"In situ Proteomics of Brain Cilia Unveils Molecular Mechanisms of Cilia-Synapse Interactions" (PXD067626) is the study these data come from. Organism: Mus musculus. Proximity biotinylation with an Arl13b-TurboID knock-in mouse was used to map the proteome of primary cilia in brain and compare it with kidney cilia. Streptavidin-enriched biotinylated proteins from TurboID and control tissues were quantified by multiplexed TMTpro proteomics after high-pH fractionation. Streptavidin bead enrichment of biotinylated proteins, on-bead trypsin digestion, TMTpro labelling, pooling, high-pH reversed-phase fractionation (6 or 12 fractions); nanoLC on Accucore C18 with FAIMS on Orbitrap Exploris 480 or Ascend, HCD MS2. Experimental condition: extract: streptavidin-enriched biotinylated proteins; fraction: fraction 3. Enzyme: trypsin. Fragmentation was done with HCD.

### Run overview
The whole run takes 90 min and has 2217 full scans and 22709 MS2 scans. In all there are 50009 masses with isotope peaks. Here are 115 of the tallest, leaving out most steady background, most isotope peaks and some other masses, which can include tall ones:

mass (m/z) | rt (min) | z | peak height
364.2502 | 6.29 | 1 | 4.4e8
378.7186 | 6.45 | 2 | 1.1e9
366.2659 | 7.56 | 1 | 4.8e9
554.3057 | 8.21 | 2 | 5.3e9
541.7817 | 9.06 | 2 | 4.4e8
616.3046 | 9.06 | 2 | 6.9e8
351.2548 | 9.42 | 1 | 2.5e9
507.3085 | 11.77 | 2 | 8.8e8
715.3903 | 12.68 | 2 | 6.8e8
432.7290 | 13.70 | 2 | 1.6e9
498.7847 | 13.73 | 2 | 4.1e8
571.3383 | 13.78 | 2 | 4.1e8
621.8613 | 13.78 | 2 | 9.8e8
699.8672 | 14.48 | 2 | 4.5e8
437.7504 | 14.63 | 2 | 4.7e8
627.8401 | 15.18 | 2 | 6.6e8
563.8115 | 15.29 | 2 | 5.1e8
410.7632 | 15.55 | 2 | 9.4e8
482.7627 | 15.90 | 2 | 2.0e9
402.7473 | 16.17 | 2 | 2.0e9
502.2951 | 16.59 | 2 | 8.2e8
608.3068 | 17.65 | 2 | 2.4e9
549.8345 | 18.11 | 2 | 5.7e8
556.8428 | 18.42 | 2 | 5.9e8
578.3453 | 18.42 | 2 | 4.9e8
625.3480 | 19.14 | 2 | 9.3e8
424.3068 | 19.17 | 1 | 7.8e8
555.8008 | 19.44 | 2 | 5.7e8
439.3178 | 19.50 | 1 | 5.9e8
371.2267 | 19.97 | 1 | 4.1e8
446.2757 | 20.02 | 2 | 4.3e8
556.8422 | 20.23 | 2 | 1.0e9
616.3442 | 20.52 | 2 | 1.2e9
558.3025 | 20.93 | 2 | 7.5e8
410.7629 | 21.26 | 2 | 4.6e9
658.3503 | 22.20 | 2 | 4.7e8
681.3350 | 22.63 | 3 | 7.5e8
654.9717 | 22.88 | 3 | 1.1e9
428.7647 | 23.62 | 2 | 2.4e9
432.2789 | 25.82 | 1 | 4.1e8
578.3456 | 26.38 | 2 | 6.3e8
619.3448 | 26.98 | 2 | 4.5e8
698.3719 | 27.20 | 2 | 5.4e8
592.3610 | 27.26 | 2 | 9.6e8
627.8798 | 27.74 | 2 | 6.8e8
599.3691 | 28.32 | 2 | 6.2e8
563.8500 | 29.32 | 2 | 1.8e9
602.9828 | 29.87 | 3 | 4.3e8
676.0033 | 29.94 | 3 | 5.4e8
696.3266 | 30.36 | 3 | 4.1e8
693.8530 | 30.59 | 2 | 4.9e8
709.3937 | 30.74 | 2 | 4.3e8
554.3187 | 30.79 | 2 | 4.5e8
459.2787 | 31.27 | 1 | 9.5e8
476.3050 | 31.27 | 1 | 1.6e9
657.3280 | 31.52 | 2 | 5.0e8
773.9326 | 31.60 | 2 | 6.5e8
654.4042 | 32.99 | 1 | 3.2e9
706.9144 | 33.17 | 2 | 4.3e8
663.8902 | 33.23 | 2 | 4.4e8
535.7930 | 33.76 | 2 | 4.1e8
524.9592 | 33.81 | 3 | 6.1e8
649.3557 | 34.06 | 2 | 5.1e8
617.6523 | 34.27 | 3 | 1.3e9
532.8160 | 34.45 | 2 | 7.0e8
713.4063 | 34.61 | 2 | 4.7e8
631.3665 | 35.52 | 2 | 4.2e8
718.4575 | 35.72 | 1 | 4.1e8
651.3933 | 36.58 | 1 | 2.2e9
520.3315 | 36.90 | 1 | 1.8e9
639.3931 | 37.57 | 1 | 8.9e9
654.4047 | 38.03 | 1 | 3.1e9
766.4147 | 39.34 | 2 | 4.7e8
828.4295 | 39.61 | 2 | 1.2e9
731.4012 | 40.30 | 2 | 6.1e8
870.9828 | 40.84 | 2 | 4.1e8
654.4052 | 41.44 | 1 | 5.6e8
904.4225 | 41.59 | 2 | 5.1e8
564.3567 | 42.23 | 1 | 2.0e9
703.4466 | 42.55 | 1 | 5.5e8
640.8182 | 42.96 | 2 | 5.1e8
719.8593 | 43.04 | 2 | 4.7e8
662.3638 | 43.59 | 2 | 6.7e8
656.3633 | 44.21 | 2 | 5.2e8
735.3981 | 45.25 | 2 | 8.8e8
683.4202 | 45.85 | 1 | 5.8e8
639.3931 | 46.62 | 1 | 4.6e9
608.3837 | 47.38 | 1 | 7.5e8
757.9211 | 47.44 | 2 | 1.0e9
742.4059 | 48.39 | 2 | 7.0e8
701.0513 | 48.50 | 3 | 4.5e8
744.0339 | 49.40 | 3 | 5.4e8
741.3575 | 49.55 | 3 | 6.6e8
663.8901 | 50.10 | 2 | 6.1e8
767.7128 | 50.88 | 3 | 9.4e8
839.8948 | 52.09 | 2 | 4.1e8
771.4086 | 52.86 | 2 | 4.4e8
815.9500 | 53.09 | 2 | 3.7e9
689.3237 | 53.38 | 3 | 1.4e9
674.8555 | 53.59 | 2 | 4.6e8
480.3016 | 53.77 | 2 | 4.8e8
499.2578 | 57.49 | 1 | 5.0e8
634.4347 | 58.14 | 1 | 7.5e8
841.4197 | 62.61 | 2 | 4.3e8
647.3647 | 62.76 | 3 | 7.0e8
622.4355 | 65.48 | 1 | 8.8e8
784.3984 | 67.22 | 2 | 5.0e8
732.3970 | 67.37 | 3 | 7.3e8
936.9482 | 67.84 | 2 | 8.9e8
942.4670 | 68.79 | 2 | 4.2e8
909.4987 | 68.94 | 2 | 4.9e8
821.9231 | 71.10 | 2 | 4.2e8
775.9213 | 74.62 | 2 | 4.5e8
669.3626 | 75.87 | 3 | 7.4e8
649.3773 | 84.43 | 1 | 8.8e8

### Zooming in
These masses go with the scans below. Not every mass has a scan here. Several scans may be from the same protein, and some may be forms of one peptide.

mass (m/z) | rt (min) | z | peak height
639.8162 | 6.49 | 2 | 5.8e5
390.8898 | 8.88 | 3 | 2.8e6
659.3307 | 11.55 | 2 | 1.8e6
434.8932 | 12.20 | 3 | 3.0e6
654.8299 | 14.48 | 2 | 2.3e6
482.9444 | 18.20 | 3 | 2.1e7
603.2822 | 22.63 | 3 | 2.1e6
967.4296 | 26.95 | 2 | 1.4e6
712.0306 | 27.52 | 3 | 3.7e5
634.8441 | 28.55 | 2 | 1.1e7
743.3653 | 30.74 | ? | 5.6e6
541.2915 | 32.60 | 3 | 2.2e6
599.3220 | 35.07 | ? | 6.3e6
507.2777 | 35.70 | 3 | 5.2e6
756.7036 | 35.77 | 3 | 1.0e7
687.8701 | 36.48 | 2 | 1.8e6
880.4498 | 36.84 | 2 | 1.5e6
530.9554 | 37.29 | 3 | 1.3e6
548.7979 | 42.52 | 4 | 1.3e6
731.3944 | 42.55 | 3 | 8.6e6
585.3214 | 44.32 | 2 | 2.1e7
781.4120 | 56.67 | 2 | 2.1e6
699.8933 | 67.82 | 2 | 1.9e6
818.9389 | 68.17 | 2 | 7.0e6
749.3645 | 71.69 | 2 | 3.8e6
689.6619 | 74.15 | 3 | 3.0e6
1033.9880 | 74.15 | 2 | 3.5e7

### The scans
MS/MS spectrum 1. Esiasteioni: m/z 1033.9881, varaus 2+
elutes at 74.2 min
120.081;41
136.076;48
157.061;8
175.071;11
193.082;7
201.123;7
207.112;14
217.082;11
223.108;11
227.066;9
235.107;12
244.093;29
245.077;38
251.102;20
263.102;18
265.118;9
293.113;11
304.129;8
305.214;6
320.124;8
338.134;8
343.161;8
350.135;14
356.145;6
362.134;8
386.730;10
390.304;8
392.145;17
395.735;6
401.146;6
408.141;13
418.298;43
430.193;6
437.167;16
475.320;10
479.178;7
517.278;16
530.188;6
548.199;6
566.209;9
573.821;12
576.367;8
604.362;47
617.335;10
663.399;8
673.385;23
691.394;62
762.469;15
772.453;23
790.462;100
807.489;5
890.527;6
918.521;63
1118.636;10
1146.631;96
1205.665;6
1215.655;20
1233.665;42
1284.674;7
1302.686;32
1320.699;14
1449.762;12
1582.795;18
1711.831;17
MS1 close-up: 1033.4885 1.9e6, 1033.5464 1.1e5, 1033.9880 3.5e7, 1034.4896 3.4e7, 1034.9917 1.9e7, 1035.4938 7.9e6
Peak identities: [(193.082, "y2 +SS"), (356.145, "y3 +Y"), (418.298, "b1 +(tmtpro)-L"), (475.320, "b2 +G"), (604.362, "b3 +E"), (691.394, "b4 +S"), (790.462, "b5 +V"), (918.521, "b6 +Q"), (1146.631, "b8 +DL"), (1233.665, "b9 +S"), (1320.699, "b10 +S"), (1582.795, "b12 +FD"), (1711.831, "b13 +E"), (175.071, "y2-H2O"), (338.134, "y3-H2O"), (673.385, "b4-H2O"), (772.453, "b5-H2O"), (1215.655, "b9-H2O"), (1302.686, "b10-H2O"), (1449.762, "b11-H2O"), (390.304, "a1"), (576.367, "a3"), (663.399, "a4"), (762.469, "a5"), (890.527, "a6"), (1118.636, "a8"), (1205.665, "a9"), (201.123, "int(LS)"), (207.112, "int(SF-CO)"), (217.082, "int(ES)"), (223.108, "int(YS-CO)"), (227.066, "int(DE-H2O)"), (235.107, "int(SF)"), (244.093, "int(QD)"), (245.077, "int(DE)"), (251.102, "int(YS)"), (263.102, "int(FD)"), (265.118, "int(EY-CO)"), (293.113, "int(EY)"), (343.161, "int(VQD)"), (350.135, "int(SFD)"), (392.145, "int(FDE)"), (408.141, "int(DEY)"), (430.193, "int(SVQD)"), (437.167, "int(SSFD)"), (479.178, "int(SFDE)"), (120.081, "Imm-F"), (136.076, "Imm-Y"), (305.214, "cleaved tag")]
Interpretation: (tmtpro)-LGESVQDLSSFDEYSS
Estimated confidence: 0.99
Protein: V-type proton ATPase subunit H (Atp6v1h, Q8BVE3)

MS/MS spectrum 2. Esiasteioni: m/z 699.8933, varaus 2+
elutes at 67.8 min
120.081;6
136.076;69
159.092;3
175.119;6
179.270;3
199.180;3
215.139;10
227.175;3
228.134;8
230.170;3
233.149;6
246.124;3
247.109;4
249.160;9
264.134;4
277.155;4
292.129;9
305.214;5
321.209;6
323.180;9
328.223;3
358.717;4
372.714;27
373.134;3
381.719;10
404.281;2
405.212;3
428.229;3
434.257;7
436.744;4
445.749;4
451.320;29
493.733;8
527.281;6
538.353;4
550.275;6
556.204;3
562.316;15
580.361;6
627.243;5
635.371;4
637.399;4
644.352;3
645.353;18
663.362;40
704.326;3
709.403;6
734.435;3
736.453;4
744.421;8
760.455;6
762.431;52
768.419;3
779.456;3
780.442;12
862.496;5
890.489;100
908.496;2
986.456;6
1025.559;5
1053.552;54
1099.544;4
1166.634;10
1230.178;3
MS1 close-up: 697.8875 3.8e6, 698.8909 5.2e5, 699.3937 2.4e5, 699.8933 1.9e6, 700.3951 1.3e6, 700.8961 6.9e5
Peak identities: [(233.149, "y2 +LT"), (434.257, "b1 +(tmtpro)-E"), (562.316, "b2 +Q"), (663.362, "b3 +T"), (762.431, "b4 +V"), (890.489, "b5 +Q"), (1053.552, "b6 +Y"), (1166.634, "b7 +I"), (215.139, "y2-H2O"), (328.223, "y3-H2O"), (645.353, "b3-H2O"), (744.421, "b4-H2O"), (635.371, "a3"), (734.435, "a4"), (862.496, "a5"), (1025.559, "a6"), (199.180, "int(IL-CO)"), (227.175, "int(IL)"), (228.134, "int(VQ)"), (249.160, "int(YI-CO)"), (264.134, "int(QY-CO)"), (277.155, "int(YI)"), (292.129, "int(QY)"), (405.212, "int(QYI)"), (136.076, "Imm-Y"), (305.214, "cleaved tag")]
Interpretation: (tmtpro)-EQTVQYILT
Estimated confidence: 0.99
Protein: V-type proton ATPase subunit H (Atp6v1h, Q8BVE3)

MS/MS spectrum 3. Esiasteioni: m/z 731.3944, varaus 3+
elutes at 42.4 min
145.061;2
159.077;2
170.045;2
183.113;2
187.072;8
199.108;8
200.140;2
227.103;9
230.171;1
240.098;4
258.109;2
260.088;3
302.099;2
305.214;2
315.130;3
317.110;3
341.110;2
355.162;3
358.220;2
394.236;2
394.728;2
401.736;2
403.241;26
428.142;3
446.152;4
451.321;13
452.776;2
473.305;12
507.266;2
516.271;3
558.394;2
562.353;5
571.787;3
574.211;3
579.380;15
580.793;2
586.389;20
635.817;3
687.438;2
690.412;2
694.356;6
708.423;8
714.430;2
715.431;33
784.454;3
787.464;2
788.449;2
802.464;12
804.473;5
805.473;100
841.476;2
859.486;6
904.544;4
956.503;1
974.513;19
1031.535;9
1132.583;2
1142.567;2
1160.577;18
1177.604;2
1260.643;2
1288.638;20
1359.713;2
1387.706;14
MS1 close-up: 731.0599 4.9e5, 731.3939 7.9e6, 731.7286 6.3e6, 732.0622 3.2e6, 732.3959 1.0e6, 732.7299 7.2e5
Peak identities: [(451.321, "y1 +K(tmtpro)"), (579.380, "y2 +Q"), (708.423, "y3 +E"), (805.473, "y4 +P"), (403.241, "y4 2+"), (904.544, "y5 +V"), (452.776, "y5 2+"), (473.305, "b2 +(tmtpro)-PA"), (586.389, "b3 +L"), (715.431, "b4 +E"), (802.464, "b5 +S"), (859.486, "b6 +G"), (974.513, "b7 +D"), (1031.535, "b8 +G"), (1160.577, "b9 +E"), (1288.638, "b10 +Q"), (1387.706, "b11 +V"), (562.353, "y2-NH3"), (690.412, "y3-H2O"), (787.464, "y4-H2O"), (788.449, "y4-NH3"), (394.236, "y4-H2O 2+"), (394.728, "y4-NH3 2+"), (784.454, "b5-H2O"), (841.476, "b6-H2O"), (956.503, "b7-H2O"), (1142.567, "b9-H2O"), (558.394, "a3"), (687.438, "a4"), (1132.583, "a9"), (1260.643, "a10"), (1359.713, "a11"), (145.061, "int(SG)"), (159.077, "int(GE-CO)"), (187.072, "int(GE)"), (199.108, "int(PE-CO)"), (227.103, "int(PE)"), (240.098, "int(EQ-H2O)"), (258.109, "int(EQ)"), (260.088, "int(SGD)"), (302.099, "int(DGE)"), (315.130, "int(GEQ)"), (317.110, "int(SGDG)"), (355.162, "int(PEQ)"), (305.214, "cleaved tag")]
Interpretation: (tmtpro)-PALESGDGEQVPEQK(tmtpro)
Estimated confidence: 0.99
Protein: Ubiquitin carboxyl-terminal hydrolase 5 (Usp5, P56399)

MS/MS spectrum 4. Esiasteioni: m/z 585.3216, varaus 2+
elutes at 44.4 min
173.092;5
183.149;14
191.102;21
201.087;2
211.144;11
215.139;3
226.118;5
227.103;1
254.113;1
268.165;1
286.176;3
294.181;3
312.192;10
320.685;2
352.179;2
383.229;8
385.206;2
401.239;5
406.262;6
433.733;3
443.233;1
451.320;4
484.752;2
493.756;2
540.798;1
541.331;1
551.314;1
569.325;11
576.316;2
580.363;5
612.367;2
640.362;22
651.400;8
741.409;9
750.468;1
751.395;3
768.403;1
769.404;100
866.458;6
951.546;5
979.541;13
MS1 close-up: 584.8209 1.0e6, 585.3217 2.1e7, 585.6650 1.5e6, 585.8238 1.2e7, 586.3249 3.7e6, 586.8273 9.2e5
Peak identities: [(191.102, "y2 +TA"), (401.239, "y4 +PL"), (406.262, "b1 +(tmtpro)-T"), (569.325, "b2 +Y"), (640.362, "b3 +A"), (769.404, "b4 +E"), (866.458, "b5 +P"), (979.541, "b6 +L"), (173.092, "y2-H2O"), (286.176, "y3-H2O"), (383.229, "y4-H2O"), (551.314, "b2-H2O"), (751.395, "b4-H2O"), (541.331, "a2"), (612.367, "a3"), (741.409, "a4"), (951.546, "a6"), (576.316, "p-H2O 2+"), (183.149, "int(PL-CO)"), (201.087, "int(AE)"), (211.144, "int(PL)"), (215.139, "int(LT)"), (227.103, "int(EP)"), (294.181, "int(PLT-H2O)"), (312.192, "int(PLT)")]
Interpretation: (tmtpro)-TYAEPLTA
Estimated confidence: 0.99
Protein: Cytoplasmic dynein 1 heavy chain 1 (Dync1h1, Q9JHU4)

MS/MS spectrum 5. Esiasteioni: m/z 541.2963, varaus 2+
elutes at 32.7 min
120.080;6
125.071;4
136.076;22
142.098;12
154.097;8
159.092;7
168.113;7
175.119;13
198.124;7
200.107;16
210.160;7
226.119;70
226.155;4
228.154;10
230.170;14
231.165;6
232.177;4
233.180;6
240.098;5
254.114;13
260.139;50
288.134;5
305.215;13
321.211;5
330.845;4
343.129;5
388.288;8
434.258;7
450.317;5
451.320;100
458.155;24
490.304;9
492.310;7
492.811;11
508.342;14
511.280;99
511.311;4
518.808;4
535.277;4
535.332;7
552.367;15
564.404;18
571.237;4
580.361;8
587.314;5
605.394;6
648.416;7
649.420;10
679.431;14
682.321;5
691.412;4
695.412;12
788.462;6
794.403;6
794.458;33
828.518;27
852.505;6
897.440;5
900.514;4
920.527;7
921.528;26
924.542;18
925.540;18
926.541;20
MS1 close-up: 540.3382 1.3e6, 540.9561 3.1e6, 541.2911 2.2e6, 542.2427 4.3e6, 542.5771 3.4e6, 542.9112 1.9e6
Peak identities: none made
Interpretation: unidentified

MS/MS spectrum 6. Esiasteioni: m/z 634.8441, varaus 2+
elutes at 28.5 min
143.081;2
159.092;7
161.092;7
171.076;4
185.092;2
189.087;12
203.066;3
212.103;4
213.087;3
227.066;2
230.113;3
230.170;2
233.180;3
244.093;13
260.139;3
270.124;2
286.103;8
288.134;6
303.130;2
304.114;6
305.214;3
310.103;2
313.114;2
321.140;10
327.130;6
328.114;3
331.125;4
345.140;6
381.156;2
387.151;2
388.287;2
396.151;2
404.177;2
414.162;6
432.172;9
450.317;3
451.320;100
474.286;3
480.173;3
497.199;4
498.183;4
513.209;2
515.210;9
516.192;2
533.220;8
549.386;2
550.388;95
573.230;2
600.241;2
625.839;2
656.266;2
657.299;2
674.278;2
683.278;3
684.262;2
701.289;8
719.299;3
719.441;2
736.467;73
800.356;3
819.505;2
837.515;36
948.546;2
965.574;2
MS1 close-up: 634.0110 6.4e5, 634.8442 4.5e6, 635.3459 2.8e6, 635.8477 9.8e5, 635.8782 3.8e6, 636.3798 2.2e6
Peak identities: [(451.320, "y1 +K(tmtpro)"), (550.388, "y2 +V"), (736.467, "y3 +W"), (837.515, "y4 +T"), (965.574, "y5 +Q"), (189.087, "b2 +TS"), (304.114, "b3 +D"), (432.172, "b4 +Q"), (533.220, "b5 +T"), (719.299, "b6 +W"), (719.441, "y3-NH3"), (819.505, "y4-H2O"), (948.546, "y5-NH3"), (474.286, "y5-H2O 2+"), (171.076, "b2-H2O"), (286.103, "b3-H2O"), (414.162, "b4-H2O"), (515.210, "b5-H2O"), (516.192, "b5-NH3"), (701.289, "b6-H2O"), (800.356, "b7-H2O"), (161.092, "a2"), (404.177, "a4"), (625.839, "p-H2O 2+"), (203.066, "int(SD)"), (212.103, "int(QT-H2O)"), (230.113, "int(QT)"), (244.093, "int(DQ)"), (260.139, "int(TW-CO)"), (270.124, "int(TW-H2O)"), (288.134, "int(TW)"), (313.114, "int(SDQ-H2O)"), (327.130, "int(DQT-H2O)"), (331.125, "int(SDQ)"), (345.140, "int(DQT)"), (159.092, "Imm-W"), (305.214, "cleaved tag")]
Interpretation: TSDQTWVK(tmtpro)
Estimated confidence: 0.99
Protein: Cytoplasmic dynein 1 heavy chain 1 (Dync1h1, Q9JHU4)

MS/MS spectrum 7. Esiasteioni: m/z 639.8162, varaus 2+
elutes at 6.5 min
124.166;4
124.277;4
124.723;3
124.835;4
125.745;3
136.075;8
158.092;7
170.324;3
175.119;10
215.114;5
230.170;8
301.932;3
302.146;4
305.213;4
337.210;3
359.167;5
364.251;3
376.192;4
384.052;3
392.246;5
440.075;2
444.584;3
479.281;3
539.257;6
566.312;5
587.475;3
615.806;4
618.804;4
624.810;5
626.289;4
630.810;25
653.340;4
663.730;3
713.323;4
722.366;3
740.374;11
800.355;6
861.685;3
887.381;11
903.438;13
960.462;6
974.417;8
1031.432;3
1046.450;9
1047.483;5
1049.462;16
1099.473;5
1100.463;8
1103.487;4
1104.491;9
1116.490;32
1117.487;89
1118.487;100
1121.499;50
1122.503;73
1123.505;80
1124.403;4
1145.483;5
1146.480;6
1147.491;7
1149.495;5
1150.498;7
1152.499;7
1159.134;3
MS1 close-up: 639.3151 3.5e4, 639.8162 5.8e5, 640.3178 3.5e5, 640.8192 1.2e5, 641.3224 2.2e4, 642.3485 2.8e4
Peak identities: [(175.119, "y1 +R"), (376.192, "y4 +GSG"), (539.257, "y5 +Y"), (626.289, "y6 +S"), (713.323, "y7 +S"), (800.355, "y8 +S"), (887.381, "y9 +S"), (392.246, "b1 +(tmtpro)-S"), (479.281, "b2 +S"), (566.312, "b3 +S"), (653.340, "b4 +S"), (740.374, "b5 +S"), (903.438, "b6 +Y"), (960.462, "b7 +G"), (1047.483, "b8 +S"), (158.092, "y1-NH3"), (215.114, "y2-NH3"), (302.146, "y3-NH3"), (359.167, "y4-NH3"), (722.366, "b5-H2O"), (364.251, "a1"), (630.810, "p-H2O 2+"), (136.075, "Imm-Y"), (305.213, "cleaved tag")]
Interpretation: (tmtpro)-SSSSSYGSGR
Estimated confidence: 0.99
Protein: Heterogeneous nuclear ribonucleoprotein A1 (Hnrnpa1, P49312)

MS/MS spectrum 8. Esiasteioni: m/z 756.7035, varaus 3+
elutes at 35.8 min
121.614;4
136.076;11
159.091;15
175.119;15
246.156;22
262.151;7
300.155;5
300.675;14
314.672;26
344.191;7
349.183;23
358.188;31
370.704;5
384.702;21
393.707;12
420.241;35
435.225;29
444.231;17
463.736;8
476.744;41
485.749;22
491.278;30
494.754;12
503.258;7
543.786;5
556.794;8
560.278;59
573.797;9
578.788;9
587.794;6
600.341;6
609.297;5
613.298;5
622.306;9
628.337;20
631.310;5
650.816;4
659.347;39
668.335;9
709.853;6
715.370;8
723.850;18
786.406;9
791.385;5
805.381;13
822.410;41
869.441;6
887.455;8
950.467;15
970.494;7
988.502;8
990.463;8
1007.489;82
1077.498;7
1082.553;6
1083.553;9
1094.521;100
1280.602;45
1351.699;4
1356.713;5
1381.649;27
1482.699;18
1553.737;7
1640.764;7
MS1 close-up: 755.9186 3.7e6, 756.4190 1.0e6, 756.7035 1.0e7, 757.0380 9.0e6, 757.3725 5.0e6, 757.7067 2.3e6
Peak identities: none made
Interpretation: unknown

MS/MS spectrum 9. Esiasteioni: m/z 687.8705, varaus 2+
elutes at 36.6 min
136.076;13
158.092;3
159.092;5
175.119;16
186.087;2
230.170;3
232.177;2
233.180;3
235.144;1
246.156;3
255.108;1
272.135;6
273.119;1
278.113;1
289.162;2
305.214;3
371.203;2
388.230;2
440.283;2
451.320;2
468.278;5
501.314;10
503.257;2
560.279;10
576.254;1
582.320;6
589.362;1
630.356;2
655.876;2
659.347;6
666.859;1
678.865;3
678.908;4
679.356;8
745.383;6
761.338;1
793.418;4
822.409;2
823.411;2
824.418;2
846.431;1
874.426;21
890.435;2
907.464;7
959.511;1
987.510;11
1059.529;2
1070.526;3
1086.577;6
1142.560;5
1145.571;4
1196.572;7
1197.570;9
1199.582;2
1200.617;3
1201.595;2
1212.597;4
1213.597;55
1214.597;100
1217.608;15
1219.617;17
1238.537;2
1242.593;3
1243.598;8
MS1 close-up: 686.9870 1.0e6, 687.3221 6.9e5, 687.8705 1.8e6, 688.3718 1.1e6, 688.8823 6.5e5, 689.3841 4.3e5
Peak identities: [(175.119, "y1 +R"), (289.162, "y2 +N"), (388.230, "y3 +V"), (501.314, "y4 +I"), (630.356, "y5 +E"), (793.418, "y6 +Y"), (907.464, "y7 +N"), (468.278, "b1 +(tmtpro)-Y"), (582.320, "b2 +N"), (745.383, "b3 +Y"), (874.426, "b4 +E"), (987.510, "b5 +I"), (1086.577, "b6 +V"), (1200.617, "b7 +N"), (158.092, "y1-NH3"), (272.135, "y2-NH3"), (371.203, "y3-NH3"), (890.435, "y7-NH3"), (440.283, "a1"), (846.431, "a4"), (959.511, "a5"), (678.865, "p-H2O 2+"), (679.356, "p-NH3 2+"), (136.076, "Imm-Y"), (305.214, "cleaved tag")]
Interpretation: (tmtpro)-YNYEIVNR
Estimated confidence: 0.99
Protein: Cytoplasmic dynein 1 heavy chain 1 (Dync1h1, Q9JHU4)

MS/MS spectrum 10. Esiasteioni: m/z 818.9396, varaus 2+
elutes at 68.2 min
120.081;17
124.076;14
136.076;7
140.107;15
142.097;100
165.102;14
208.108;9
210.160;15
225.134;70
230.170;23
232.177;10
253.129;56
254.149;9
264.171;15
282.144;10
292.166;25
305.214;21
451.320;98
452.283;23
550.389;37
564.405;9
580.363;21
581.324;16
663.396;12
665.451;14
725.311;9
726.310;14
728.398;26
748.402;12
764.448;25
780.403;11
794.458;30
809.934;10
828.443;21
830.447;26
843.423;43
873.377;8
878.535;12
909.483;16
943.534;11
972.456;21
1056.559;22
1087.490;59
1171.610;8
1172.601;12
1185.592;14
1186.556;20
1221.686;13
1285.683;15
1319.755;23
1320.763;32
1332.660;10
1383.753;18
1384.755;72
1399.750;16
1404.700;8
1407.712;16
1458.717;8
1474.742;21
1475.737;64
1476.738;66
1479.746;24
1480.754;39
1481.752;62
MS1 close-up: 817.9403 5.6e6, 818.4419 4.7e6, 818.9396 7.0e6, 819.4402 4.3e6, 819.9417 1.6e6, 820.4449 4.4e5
Peak identities: [(451.320, "y1 +K(tmtpro)"), (550.389, "y2 +V"), (794.458, "y4 +ED"), (909.483, "y5 +D"), (1056.559, "y6 +F"), (1185.592, "y7 +E"), (452.283, "b1 +(tmtpro)-F"), (581.324, "b2 +E"), (728.398, "b3 +F"), (843.423, "b4 +D"), (972.456, "b5 +E"), (1087.490, "b6 +D"), (1186.556, "b7 +V"), (809.934, "p-H2O 2+"), (120.081, "Imm-F"), (305.214, "cleaved tag")]
Interpretation: (tmtpro)-FEFDEDVK(tmtpro)
Estimated confidence: 0.99
Protein: Ubiquitin carboxyl-terminal hydrolase 5 (Usp5, P56399)

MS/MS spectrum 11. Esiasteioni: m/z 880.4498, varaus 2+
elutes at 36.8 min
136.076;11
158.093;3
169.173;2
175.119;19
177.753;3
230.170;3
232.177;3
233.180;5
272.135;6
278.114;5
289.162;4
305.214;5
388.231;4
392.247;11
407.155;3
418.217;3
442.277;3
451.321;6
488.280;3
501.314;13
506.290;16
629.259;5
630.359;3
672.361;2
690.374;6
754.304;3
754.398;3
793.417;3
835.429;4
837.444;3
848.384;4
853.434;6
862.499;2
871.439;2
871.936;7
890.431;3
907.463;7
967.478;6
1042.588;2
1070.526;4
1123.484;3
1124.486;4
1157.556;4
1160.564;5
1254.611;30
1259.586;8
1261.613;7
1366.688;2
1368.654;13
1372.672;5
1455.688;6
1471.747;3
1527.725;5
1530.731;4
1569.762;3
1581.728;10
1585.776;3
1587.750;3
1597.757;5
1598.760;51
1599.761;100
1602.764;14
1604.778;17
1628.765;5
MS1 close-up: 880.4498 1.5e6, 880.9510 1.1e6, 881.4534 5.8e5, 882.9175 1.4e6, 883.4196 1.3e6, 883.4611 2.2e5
Compared with scan 9, this peptide measures about 385.16 Da heavier. The peaks in common include scan 9's y1, y2, y3, y4, y5, y6 and y7. Shifted by that mass: that scan's b1 to 853.434 (b5 here), b2 to 967.478 (b6 here), b4 to 1259.586 (b8 here), b5 to 1372.672 (b9 here), b6 to 1471.747 (b10 here).
Peak identities: [(175.119, "y1 +R"), (289.162, "y2 +N"), (388.231, "y3 +V"), (501.314, "y4 +I"), (630.359, "y5 +E"), (793.417, "y6 +Y"), (907.463, "y7 +N"), (1070.526, "y8 +Y"), (1157.556, "y9 +S"), (1254.611, "y10 +P"), (1368.654, "y11 +N"), (392.247, "b1 +(tmtpro)-S"), (506.290, "b2 +N"), (690.374, "b4 +PS"), (853.434, "b5 +Y"), (967.478, "b6 +N"), (1259.586, "b8 +YE"), (1372.672, "b9 +I"), (1471.747, "b10 +V"), (1585.776, "b11 +N"), (158.093, "y1-NH3"), (272.135, "y2-NH3"), (890.431, "y7-NH3"), (488.280, "b2-H2O"), (672.361, "b4-H2O"), (835.429, "b5-H2O"), (871.439, "p-H2O 2+"), (871.936, "p-NH3 2+"), (278.114, "int(YN)"), (407.155, "int(NYE)"), (754.304, "int(PSYNYE)"), (136.076, "Imm-Y"), (305.214, "cleaved tag")]
Interpretation: (tmtpro)-SNPSYNYEIVNR
Estimated confidence: 0.99
Protein: Cytoplasmic dynein 1 heavy chain 1 (Dync1h1, Q9JHU4)

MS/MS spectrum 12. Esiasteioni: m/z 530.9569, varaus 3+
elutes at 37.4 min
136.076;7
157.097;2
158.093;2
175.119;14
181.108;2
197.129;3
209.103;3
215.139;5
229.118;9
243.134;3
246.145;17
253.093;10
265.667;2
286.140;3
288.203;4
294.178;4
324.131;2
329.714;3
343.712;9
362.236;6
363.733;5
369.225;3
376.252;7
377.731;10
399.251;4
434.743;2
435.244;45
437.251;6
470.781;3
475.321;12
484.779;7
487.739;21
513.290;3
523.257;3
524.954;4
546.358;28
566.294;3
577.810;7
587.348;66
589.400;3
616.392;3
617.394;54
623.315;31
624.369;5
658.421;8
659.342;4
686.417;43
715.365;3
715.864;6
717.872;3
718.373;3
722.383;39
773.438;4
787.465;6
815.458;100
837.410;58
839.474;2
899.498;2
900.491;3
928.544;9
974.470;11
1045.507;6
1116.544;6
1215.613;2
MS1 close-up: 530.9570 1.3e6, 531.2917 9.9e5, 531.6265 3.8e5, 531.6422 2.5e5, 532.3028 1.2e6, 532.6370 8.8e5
Peak identities: [(175.119, "y1 +R"), (437.251, "y3 +YV"), (566.294, "y4 +E"), (623.315, "y5 +G"), (722.383, "y6 +V"), (837.410, "y7 +D"), (974.470, "y8 +H"), (487.739, "y8 2+"), (1045.507, "y9 +A"), (523.257, "y9 2+"), (1116.544, "y10 +A"), (1215.613, "y11 +V"), (376.252, "b1 +(tmtpro)-A"), (475.321, "b2 +V"), (546.358, "b3 +A"), (617.394, "b4 +A"), (377.731, "b5 2+ +H"), (435.244, "b6 2+ +D"), (484.779, "b7 2+ +V"), (513.290, "b8 2+ +G"), (577.810, "b9 2+ +E"), (659.342, "b10 2+ +Y"), (158.093, "y1-NH3"), (589.400, "a4"), (524.954, "p-H2O 3+"), (157.097, "int(VG)"), (181.108, "int(AH-CO)"), (209.103, "int(AH)"), (253.093, "int(HD)"), (286.140, "int(VGE)"), (324.131, "int(AHD)"), (136.076, "Imm-Y")]
Interpretation: (tmtpro)-AVAAHDVGEYVR
Estimated confidence: 0.99
Protein: V-type proton ATPase subunit H (Atp6v1h, Q8BVE3)

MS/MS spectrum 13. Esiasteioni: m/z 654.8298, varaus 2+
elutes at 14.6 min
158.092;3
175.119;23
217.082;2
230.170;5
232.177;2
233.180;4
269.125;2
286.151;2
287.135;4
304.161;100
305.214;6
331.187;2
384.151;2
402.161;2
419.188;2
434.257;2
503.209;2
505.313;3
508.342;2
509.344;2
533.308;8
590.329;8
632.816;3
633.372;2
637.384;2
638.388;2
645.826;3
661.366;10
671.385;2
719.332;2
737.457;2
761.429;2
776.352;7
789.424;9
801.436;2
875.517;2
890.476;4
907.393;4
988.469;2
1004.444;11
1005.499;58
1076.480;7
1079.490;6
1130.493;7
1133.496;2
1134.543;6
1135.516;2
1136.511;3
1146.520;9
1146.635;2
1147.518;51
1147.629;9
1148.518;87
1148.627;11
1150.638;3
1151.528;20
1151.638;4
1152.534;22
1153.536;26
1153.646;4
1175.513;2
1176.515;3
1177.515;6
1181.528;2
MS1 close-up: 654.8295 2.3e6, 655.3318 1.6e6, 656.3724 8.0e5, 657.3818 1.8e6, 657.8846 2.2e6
Peak identities: [(175.119, "y1 +R"), (304.161, "y2 +E"), (419.188, "y3 +D"), (719.332, "y6 +AQT"), (776.352, "y7 +G"), (907.393, "y8 +M"), (533.308, "b2 +(tmtpro)-PM"), (590.329, "b3 +G"), (661.366, "b4 +A"), (789.424, "b5 +Q"), (890.476, "b6 +T"), (1005.499, "b7 +D"), (1134.543, "b8 +E"), (158.092, "y1-NH3"), (286.151, "y2-H2O"), (287.135, "y2-NH3"), (402.161, "y3-NH3"), (503.209, "y4-NH3"), (988.469, "b7-NH3"), (505.313, "a2"), (633.372, "a4"), (761.429, "a5"), (645.826, "p-H2O 2+"), (217.082, "int(TD)"), (305.214, "cleaved tag")]
Interpretation: (tmtpro)-PMGAQTDER
Estimated confidence: 0.99
Protein: WD repeat and FYVE domain-containing protein 3 (Wdfy3, Q6VNB8)

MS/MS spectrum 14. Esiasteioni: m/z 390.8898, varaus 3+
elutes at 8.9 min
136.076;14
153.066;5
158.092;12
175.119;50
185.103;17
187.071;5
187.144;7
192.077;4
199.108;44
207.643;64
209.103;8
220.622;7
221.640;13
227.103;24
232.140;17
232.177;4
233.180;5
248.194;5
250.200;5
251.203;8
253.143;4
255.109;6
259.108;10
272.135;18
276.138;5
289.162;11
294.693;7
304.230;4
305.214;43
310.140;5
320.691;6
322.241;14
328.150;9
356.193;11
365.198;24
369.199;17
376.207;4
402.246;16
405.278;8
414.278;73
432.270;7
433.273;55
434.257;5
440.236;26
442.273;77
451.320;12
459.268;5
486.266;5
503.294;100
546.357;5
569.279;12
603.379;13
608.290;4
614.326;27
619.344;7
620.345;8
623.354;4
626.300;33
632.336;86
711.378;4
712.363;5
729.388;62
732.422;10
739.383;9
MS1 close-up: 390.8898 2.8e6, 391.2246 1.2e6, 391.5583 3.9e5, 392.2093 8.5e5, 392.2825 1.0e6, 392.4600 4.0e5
Peak identities: [(175.119, "y1 +R"), (289.162, "y2 +N"), (402.246, "y3 +I"), (503.294, "y4 +T"), (632.336, "y5 +E"), (729.388, "y6 +P"), (365.198, "y6 2+"), (442.273, "b1 +(tmtpro)-H"), (221.640, "b1 2+"), (158.092, "y1-NH3"), (272.135, "y2-NH3"), (486.266, "y4-NH3"), (614.326, "y5-H2O"), (711.378, "y6-H2O"), (712.363, "y6-NH3"), (356.193, "y6-H2O 2+"), (376.207, "b4-H2O 2+"), (414.278, "a1"), (199.108, "int(PE-CO)"), (227.103, "int(PE)"), (310.140, "int(PET-H2O)"), (328.150, "int(PET)"), (305.214, "cleaved tag")]
Interpretation: (tmtpro)-HPETINR
Estimated confidence: 0.99
Protein: Brefeldin A-inhibited guanine nucleotide-exchange protein 1 (Arfgef1, G3X9K3)

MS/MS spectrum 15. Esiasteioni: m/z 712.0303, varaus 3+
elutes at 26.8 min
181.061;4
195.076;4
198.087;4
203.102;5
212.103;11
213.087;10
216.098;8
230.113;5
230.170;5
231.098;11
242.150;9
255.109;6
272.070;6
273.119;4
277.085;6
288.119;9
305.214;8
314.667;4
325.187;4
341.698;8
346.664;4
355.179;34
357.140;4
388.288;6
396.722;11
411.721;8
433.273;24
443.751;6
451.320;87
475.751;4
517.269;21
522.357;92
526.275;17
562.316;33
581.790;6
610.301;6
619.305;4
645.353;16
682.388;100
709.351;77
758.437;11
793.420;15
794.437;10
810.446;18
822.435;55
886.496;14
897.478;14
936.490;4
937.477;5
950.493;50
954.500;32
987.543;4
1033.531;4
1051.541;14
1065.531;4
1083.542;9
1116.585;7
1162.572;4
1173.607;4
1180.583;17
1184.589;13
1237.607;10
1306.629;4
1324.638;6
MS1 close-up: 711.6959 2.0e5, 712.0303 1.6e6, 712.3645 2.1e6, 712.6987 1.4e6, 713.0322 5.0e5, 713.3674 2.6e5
Peak identities: [(451.320, "y1 +K(tmtpro)"), (522.357, "y2 +A"), (682.388, "y3 +C(cam)"), (341.698, "y3 2+"), (810.446, "y4 +Q"), (897.478, "y5 +S"), (954.500, "y6 +G"), (1083.542, "y7 +E"), (1184.589, "y8 +T"), (433.273, "b1 +(tmtpro)-Q"), (562.316, "b2 +E"), (709.351, "b3 +M(ox)"), (822.435, "b4 +L"), (950.493, "b5 +Q"), (1051.541, "b6 +T"), (1180.583, "b7 +E"), (1237.607, "b8 +G"), (1324.638, "b9 +S"), (793.420, "y4-NH3"), (936.490, "y6-H2O"), (937.477, "y6-NH3"), (1065.531, "y7-H2O"), (645.353, "b3-CH4SO"), (758.437, "b4-CH4SO"), (886.496, "b5-CH4SO"), (987.543, "b6-CH4SO"), (1033.531, "b6-H2O"), (1116.585, "b7-CH4SO"), (1162.572, "b7-H2O"), (1173.607, "b8-CH4SO"), (1306.629, "b9-H2O"), (794.437, "a4"), (198.087, "int(SQ-H2O)"), (203.102, "int(TE-CO)"), (212.103, "int(QT-H2O)"), (213.087, "int(TE-H2O)"), (216.098, "int(SQ)"), (230.113, "int(QT)"), (231.098, "int(TE)"), (242.150, "int(LQ)"), (255.109, "int(GSQ-H2O)"), (273.119, "int(GSQ)"), (277.085, "int(EM(ox))"), (288.119, "int(TEG)"), (305.214, "cleaved tag")]
Interpretation: (tmtpro)-QEM(ox)LQTEGSQC(cam)AK(tmtpro)
Estimated confidence: 0.99
Protein: V-type proton ATPase subunit H (Atp6v1h, Q8BVE3)

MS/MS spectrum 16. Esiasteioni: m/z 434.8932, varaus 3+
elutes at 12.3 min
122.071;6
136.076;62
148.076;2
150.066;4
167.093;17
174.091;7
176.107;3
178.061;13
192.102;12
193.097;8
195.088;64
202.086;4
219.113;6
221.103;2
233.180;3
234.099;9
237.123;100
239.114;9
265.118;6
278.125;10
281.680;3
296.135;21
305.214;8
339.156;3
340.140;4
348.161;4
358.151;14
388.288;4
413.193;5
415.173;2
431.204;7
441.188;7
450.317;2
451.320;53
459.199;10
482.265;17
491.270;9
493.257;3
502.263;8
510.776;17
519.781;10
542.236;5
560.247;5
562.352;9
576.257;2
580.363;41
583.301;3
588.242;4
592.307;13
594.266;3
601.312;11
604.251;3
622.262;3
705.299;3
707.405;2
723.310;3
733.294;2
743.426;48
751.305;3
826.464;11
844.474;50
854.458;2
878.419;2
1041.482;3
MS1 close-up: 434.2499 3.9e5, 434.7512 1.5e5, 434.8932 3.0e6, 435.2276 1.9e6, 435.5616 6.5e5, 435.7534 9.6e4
Peak identities: [(451.320, "y1 +K(tmtpro)"), (580.363, "y2 +E"), (743.426, "y3 +Y"), (844.474, "y4 +T"), (491.270, "y5 2+ +H"), (519.781, "y6 2+ +G"), (601.312, "y7 2+ +Y"), (265.118, "b2 +TY"), (459.199, "b4 +GH"), (560.247, "b5 +T"), (723.310, "b6 +Y"), (562.352, "y2-H2O"), (281.680, "y2-H2O 2+"), (826.464, "y4-H2O"), (482.265, "y5-H2O 2+"), (510.776, "y6-H2O 2+"), (592.307, "y7-H2O 2+"), (441.188, "b4-H2O"), (542.236, "b5-H2O"), (705.299, "b6-H2O"), (237.123, "a2"), (431.204, "a4"), (167.093, "int(GH-CO)"), (195.088, "int(GH)"), (221.103, "int(HT-H2O)"), (239.114, "int(HT)"), (278.125, "int(GHT-H2O)"), (296.135, "int(GHT)"), (358.151, "int(YGH)"), (136.076, "Imm-Y"), (305.214, "cleaved tag")]
Interpretation: TYGHTYEK(tmtpro)
Estimated confidence: 0.99
Protein: Brefeldin A-inhibited guanine nucleotide-exchange protein 1 (Arfgef1, G3X9K3)

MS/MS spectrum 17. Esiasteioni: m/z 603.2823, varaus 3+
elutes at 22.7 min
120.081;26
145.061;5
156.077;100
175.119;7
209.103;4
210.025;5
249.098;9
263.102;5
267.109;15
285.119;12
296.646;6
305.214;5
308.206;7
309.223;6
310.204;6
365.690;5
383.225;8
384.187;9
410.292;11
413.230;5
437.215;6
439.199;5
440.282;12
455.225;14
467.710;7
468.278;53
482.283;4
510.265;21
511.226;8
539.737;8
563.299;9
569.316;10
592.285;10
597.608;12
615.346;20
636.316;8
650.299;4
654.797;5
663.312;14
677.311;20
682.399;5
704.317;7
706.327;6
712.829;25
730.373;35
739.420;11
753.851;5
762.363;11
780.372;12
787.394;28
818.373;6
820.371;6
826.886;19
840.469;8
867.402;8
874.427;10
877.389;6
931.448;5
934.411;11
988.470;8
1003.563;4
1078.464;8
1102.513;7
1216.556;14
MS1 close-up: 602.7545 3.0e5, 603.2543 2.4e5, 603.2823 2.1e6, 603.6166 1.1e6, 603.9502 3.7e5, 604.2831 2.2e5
Peak identities: [(156.077, "y1 +H"), (285.119, "y2 +E"), (384.187, "y3 +V"), (455.225, "y4 +A"), (592.285, "y5 +H"), (296.646, "y5 2+"), (706.327, "y6 +N"), (820.371, "y7 +N"), (877.389, "y8 +G"), (439.199, "y8 2+"), (934.411, "y9 +G"), (467.710, "y9 2+"), (511.226, "y10 2+ +S"), (1078.464, "y11 +G"), (539.737, "y11 2+"), (468.278, "b1 +(tmtpro)-Y"), (615.346, "b2 +F"), (730.373, "b3 +D"), (787.394, "b4 +G"), (874.427, "b5 +S"), (931.448, "b6 +G"), (988.470, "b7 +G"), (1102.513, "b8 +N"), (1216.556, "b9 +N"), (677.311, "b10 2+ +H"), (712.829, "b11 2+ +A"), (762.363, "b12 2+ +V"), (826.886, "b13 2+ +E"), (267.109, "y2-H2O"), (437.215, "y4-H2O"), (704.317, "b11-NH3 2+"), (753.851, "b12-NH3 2+"), (818.373, "b13-NH3 2+"), (440.282, "a1"), (597.608, "p-NH3 3+"), (145.061, "int(GS)"), (209.103, "int(HA)"), (263.102, "int(FD)"), (120.081, "Imm-F"), (305.214, "cleaved tag")]
Interpretation: (tmtpro)-YFDGSGGNNHAVEH
Estimated confidence: 0.99
Protein: Ubiquitin carboxyl-terminal hydrolase 5 (Usp5, P56399)

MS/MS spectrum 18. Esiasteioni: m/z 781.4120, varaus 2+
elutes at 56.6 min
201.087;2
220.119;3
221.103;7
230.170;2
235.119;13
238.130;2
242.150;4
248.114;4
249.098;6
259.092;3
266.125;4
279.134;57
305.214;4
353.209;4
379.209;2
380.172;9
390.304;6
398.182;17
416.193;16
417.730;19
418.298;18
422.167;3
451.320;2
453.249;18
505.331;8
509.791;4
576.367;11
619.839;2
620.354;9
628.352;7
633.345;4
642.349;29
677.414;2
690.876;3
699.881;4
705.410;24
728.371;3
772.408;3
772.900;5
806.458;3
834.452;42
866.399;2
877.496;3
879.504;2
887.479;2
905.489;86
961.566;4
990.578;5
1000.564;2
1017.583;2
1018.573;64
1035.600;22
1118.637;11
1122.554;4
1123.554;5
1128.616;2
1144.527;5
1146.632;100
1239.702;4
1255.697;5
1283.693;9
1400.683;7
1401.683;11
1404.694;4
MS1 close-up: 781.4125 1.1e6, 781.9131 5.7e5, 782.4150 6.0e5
Peak identities: [(279.134, "y2 +PY"), (416.193, "y3 +H"), (728.371, "y6 +ALQ"), (1144.527, "y10"), (418.298, "b1 +(tmtpro)-I"), (505.331, "b2 +S"), (576.367, "b3 +A"), (705.410, "b4 +E"), (834.452, "b5 +E"), (905.489, "b6 +A"), (1018.573, "b7 +L"), (1146.632, "b8 +Q"), (1283.693, "b9 +H"), (642.349, "b9 2+"), (690.876, "b10 2+ +P"), (398.182, "y3-H2O"), (887.479, "b6-H2O"), (1000.564, "b7-H2O"), (1128.616, "b8-H2O"), (633.345, "b9-H2O 2+"), (390.304, "a1"), (677.414, "a4"), (806.458, "a5"), (877.496, "a6"), (990.578, "a7"), (1118.637, "a8"), (1255.697, "a9"), (772.408, "p-H2O 2+"), (772.900, "p-NH3 2+"), (201.087, "int(AE)"), (235.119, "int(HP)"), (238.130, "int(QH-CO)"), (242.150, "int(LQ)"), (259.092, "int(EE)"), (266.125, "int(QH)"), (379.209, "int(LQH)"), (305.214, "cleaved tag")]
Interpretation: (tmtpro)-ISAEEALQHPY
Estimated confidence: 0.99
Protein: Cyclin-dependent kinase 5 (Cdk5, P49615)

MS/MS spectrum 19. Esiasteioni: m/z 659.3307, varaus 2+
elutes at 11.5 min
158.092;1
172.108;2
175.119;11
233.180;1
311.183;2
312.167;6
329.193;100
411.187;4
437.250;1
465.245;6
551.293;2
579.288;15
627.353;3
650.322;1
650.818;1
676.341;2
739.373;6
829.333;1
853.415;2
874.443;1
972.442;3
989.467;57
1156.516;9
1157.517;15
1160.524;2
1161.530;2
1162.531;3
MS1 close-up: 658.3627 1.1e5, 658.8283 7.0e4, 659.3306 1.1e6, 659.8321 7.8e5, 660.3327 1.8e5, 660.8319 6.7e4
Peak identities: [(175.119, "y1 +R"), (329.193, "y3 +PG"), (739.373, "y7"), (853.415, "y8 +N"), (465.245, "b1 +(tmtpro)-C(cam)"), (579.288, "b2 +N"), (676.341, "b3 +P"), (874.443, "b5 +PT"), (989.467, "b6 +D"), (158.092, "y1-NH3"), (311.183, "y3-H2O"), (312.167, "y3-NH3"), (972.442, "b6-NH3"), (437.250, "a1"), (551.293, "a2"), (650.322, "p-H2O 2+"), (650.818, "p-NH3 2+"), (411.187, "int(PPTD)")]
Interpretation: (tmtpro)-C(cam)NPPTDPGR
Estimated confidence: 0.99
Protein: Cytoplasmic dynein 1 heavy chain 1 (Dync1h1, Q9JHU4)

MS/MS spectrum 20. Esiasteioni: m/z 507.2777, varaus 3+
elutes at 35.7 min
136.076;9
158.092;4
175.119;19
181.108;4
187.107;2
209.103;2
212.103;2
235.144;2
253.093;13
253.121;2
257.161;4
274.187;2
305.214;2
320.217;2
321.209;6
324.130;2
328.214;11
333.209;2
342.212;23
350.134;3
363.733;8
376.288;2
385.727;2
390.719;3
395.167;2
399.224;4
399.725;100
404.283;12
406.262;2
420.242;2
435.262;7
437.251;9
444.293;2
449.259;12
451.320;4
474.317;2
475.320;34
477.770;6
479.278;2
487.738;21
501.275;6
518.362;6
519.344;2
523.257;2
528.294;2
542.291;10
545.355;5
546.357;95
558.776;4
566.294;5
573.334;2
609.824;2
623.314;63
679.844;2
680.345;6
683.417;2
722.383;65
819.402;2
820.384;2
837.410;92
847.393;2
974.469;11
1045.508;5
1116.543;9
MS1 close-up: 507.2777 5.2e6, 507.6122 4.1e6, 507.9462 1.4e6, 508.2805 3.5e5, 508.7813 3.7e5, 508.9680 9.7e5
Compared with scan 12, the neutral mass is about 71.04 Da lighter. Recurring here: that scan's y5, y6, y7, y8, y8 2+, y9, y9 2+ and y10. Moved by the same mass, divided by the ion's charge: that scan's b2 to 404.283 (b1 here), b3 to 475.320 (b2 here), b4 to 546.357 (b3 here), b5 2+ to 342.212 (b4 2+ here), b6 2+ to 399.725 (b5 2+ here).
Peak identities: [(175.119, "y1 +R"), (274.187, "y2 +V"), (437.251, "y3 +Y"), (566.294, "y4 +E"), (623.314, "y5 +G"), (722.383, "y6 +V"), (837.410, "y7 +D"), (974.469, "y8 +H"), (487.738, "y8 2+"), (1045.508, "y9 +A"), (523.257, "y9 2+"), (1116.543, "y10 +A"), (558.776, "y10 2+"), (404.283, "b1 +(tmtpro)-V"), (475.320, "b2 +A"), (546.357, "b3 +A"), (683.417, "b4 +H"), (342.212, "b4 2+"), (399.725, "b5 2+ +D"), (449.259, "b6 2+ +V"), (477.770, "b7 2+ +G"), (542.291, "b8 2+ +E"), (158.092, "y1-NH3"), (257.161, "y2-NH3"), (819.402, "y7-H2O"), (820.384, "y7-NH3"), (333.209, "b4-H2O 2+"), (390.719, "b5-H2O 2+"), (376.288, "a1"), (518.362, "a3"), (501.275, "p-H2O 3+"), (181.108, "int(AH-CO)"), (209.103, "int(AH)"), (253.093, "int(HD)"), (324.130, "int(AHD)"), (350.134, "int(GEY)"), (395.167, "int(AAHD)"), (136.076, "Imm-Y"), (305.214, "cleaved tag")]
Interpretation: (tmtpro)-VAAHDVGEYVR
Estimated confidence: 0.99
Protein: V-type proton ATPase subunit H (Atp6v1h, Q8BVE3)

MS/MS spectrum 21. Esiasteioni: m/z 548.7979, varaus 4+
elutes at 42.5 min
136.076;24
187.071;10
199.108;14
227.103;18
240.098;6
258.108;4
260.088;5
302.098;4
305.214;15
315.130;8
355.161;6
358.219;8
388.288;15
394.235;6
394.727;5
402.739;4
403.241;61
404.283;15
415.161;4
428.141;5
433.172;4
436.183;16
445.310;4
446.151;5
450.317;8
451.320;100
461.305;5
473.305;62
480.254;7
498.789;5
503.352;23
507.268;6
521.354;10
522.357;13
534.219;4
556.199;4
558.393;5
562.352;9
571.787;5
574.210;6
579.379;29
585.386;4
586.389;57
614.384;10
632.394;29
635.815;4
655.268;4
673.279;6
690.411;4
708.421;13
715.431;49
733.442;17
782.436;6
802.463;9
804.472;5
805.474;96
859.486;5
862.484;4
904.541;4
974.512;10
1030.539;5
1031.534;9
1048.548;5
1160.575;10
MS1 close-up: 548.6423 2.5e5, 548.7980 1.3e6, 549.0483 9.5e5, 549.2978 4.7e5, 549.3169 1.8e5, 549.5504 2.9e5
Same neutral mass as scan 3, in a different charge state and at about the same time. Shared peaks include that scan's b8, b9, y1, y2, y3, y4, y4 2+ and y5.
Peak identities: [(451.320, "y1 +K(tmtpro)"), (579.379, "y2 +Q"), (708.421, "y3 +E"), (805.474, "y4 +P"), (403.241, "y4 2+"), (904.541, "y5 +V"), (473.305, "b2 +(tmtpro)-PA"), (586.389, "b3 +L"), (715.431, "b4 +E"), (802.463, "b5 +S"), (859.486, "b6 +G"), (974.512, "b7 +D"), (1031.534, "b8 +G"), (1160.575, "b9 +E"), (562.352, "y2-NH3"), (690.411, "y3-H2O"), (394.235, "y4-H2O 2+"), (394.727, "y4-NH3 2+"), (445.310, "a2"), (558.393, "a3"), (187.071, "int(GE)"), (199.108, "int(PE-CO)"), (227.103, "int(PE)"), (240.098, "int(EQ-H2O)"), (258.108, "int(EQ)"), (260.088, "int(SGD)"), (302.098, "int(DGE)"), (315.130, "int(GEQ)"), (355.161, "int(PEQ)"), (305.214, "cleaved tag")]
Interpretation: (tmtpro)-PALESGDGEQVPEQK(tmtpro)
Estimated confidence: 0.99
Protein: Ubiquitin carboxyl-terminal hydrolase 5 (Usp5, P56399)

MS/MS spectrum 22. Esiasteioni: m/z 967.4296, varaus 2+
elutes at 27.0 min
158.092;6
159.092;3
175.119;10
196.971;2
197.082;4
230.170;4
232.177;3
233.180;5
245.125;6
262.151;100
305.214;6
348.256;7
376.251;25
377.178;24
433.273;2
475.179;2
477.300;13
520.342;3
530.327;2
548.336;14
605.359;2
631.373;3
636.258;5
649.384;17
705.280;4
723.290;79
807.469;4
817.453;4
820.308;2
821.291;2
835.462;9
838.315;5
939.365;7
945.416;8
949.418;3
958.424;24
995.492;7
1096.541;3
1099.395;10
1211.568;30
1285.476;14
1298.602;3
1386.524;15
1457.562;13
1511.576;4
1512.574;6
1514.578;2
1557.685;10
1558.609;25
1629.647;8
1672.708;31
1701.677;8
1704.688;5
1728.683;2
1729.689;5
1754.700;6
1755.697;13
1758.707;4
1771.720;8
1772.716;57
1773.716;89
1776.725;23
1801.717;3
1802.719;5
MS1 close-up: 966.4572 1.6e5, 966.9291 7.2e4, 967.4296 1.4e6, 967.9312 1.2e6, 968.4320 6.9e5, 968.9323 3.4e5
Peak identities: [(175.119, "y1 +R"), (262.151, "y2 +S"), (377.178, "y3 +D"), (636.258, "y6 +GSD"), (723.290, "y7 +S"), (838.315, "y8 +D"), (939.365, "y9 +T"), (1099.395, "y10 +C(cam)"), (1285.476, "y11 +W"), (1386.524, "y12 +T"), (1457.562, "y13 +A"), (1558.609, "y14 +T"), (376.251, "b1 +(tmtpro)-A"), (477.300, "b2 +T"), (548.336, "b3 +A"), (649.384, "b4 +T"), (835.462, "b5 +W"), (995.492, "b6 +C(cam)"), (1096.541, "b7 +T"), (1211.568, "b8 +D"), (1298.602, "b9 +S"), (1557.685, "b12 +GSD"), (1672.708, "b13 +D"), (158.092, "y1-NH3"), (245.125, "y2-NH3"), (475.179, "y4-NH3"), (705.280, "y7-H2O"), (820.308, "y8-H2O"), (821.291, "y8-NH3"), (530.327, "b3-H2O"), (631.373, "b4-H2O"), (817.453, "b5-H2O"), (348.256, "a1"), (520.342, "a3"), (807.469, "a5"), (958.424, "p-H2O 2+"), (159.092, "Imm-W"), (305.214, "cleaved tag")]
Interpretation: (tmtpro)-ATATWC(cam)TDSGSDDSR
Estimated confidence: 0.99
Protein: WD repeat and FYVE domain-containing protein 3 (Wdfy3, Q6VNB8)

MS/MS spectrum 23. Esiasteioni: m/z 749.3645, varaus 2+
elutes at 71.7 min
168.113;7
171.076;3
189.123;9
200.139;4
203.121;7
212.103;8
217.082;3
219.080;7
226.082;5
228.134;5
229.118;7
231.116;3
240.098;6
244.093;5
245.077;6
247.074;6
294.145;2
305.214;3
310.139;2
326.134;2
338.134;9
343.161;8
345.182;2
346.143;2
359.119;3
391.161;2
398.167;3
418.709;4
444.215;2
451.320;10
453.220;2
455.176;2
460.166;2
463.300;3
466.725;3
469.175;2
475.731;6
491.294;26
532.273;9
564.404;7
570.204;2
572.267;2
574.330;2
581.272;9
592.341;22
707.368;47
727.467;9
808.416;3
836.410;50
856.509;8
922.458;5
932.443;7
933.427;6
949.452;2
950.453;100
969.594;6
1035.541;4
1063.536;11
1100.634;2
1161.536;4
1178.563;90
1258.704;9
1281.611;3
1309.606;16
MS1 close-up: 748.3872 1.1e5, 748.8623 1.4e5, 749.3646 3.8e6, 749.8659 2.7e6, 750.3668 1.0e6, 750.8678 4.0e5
Peak identities: [(189.123, "y2 +VA"), (491.294, "b1 +(tmtpro)-W"), (592.341, "b2 +T"), (707.368, "b3 +D"), (836.410, "b4 +E"), (950.453, "b5 +N"), (1063.536, "b6 +I"), (1178.563, "b7 +D"), (1309.606, "b8 +M"), (574.330, "b2-H2O"), (932.443, "b5-H2O"), (933.427, "b5-NH3"), (1161.536, "b7-NH3"), (463.300, "a1"), (808.416, "a4"), (922.458, "a5"), (1035.541, "a6"), (1281.611, "a8"), (200.139, "int(NI-CO)"), (203.121, "int(MV-CO)"), (217.082, "int(TD)"), (219.080, "int(DM-CO)"), (226.082, "int(EN-H2O)"), (228.134, "int(NI)"), (229.118, "int(ID)"), (231.116, "int(MV)"), (244.093, "int(EN)"), (245.077, "int(DE)"), (247.074, "int(DM)"), (343.161, "int(NID)"), (346.143, "int(DMV)"), (359.119, "int(DEN)"), (460.166, "int(TDEN)"), (305.214, "cleaved tag")]
Interpretation: (tmtpro)-WTDENIDMVA
Estimated confidence: 0.99
Protein: Cytoplasmic dynein 1 heavy chain 1 (Dync1h1, Q9JHU4)

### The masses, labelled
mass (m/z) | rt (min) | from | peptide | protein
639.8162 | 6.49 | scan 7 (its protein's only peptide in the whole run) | (tmtpro)-SSSSSYGSGR | Hnrnpa1 (rests on one peptide)
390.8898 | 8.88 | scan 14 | (tmtpro)-HPETINR | Arfgef1
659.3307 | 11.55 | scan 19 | (tmtpro)-C(cam)NPPTDPGR | Dync1h1
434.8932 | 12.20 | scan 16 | TYGHTYEK(tmtpro) | Arfgef1
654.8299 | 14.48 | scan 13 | (tmtpro)-PMGAQTDER | Wdfy3
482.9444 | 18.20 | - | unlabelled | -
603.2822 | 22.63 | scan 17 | (tmtpro)-YFDGSGGNNHAVEH | Usp5
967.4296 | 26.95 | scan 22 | (tmtpro)-ATATWC(cam)TDSGSDDSR | Wdfy3
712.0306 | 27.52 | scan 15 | (tmtpro)-QEM(ox)LQTEGSQC(cam)AK(tmtpro) | Atp6v1h
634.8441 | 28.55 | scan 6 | TSDQTWVK(tmtpro) | Dync1h1
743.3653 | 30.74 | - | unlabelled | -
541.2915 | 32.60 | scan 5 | unlabelled | -
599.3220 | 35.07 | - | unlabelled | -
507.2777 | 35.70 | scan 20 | (tmtpro)-VAAHDVGEYVR | Atp6v1h
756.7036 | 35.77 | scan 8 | unlabelled | -
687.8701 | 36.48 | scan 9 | (tmtpro)-YNYEIVNR | Dync1h1
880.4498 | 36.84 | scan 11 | (tmtpro)-SNPSYNYEIVNR | Dync1h1
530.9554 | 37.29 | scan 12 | (tmtpro)-AVAAHDVGEYVR | Atp6v1h
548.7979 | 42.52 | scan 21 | (tmtpro)-PALESGDGEQVPEQK(tmtpro) | Usp5
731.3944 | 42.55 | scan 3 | (tmtpro)-PALESGDGEQVPEQK(tmtpro) | Usp5
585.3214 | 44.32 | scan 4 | (tmtpro)-TYAEPLTA | Dync1h1
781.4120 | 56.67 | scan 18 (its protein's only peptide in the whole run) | (tmtpro)-ISAEEALQHPY | Cdk5 (rests on one peptide)
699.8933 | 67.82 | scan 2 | (tmtpro)-EQTVQYILT | Atp6v1h
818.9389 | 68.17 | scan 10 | (tmtpro)-FEFDEDVK(tmtpro) | Usp5
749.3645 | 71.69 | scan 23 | (tmtpro)-WTDENIDMVA | Dync1h1
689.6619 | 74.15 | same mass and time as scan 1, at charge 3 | (tmtpro)-LGESVQDLSSFDEYSS | Atp6v1h
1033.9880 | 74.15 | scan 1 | (tmtpro)-LGESVQDLSSFDEYSS | Atp6v1h

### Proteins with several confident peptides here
- Scans 1, 2, 12, 15 and 20: 5 peptides of V-type proton ATPase subunit H (Atp6v1h, Q8BVE3). These scans cover residues 63-75, 87-95, 342-357 and 408-419 of its 483 residues.
- Scans 3, 10, 17 and 21: 3 peptides of Ubiquitin carboxyl-terminal hydrolase 5 (Usp5, P56399). These scans cover residues 114-121, 223-236 and 392-406 of its 858 residues.
- Scans 4, 6, 9, 11, 19 and 23: 6 peptides of Cytoplasmic dynein 1 heavy chain 1 (Dync1h1, Q9JHU4). These scans cover residues 2693-2700, 2710-2718, 2762-2769, 2843-2852 and 3371-3382 of its 4644 residues.
- Scans 13 and 22: 2 peptides of WD repeat and FYVE domain-containing protein 3 (Wdfy3, Q6VNB8). These scans cover residues 2737-2745 and 3300-3314 of its 3508 residues.
- Scans 14 and 16: 2 peptides of Brefeldin A-inhibited guanine nucleotide-exchange protein 1 (Arfgef1, G3X9K3). These scans cover residues 652-658 and 1411-1418 of its 1846 residues.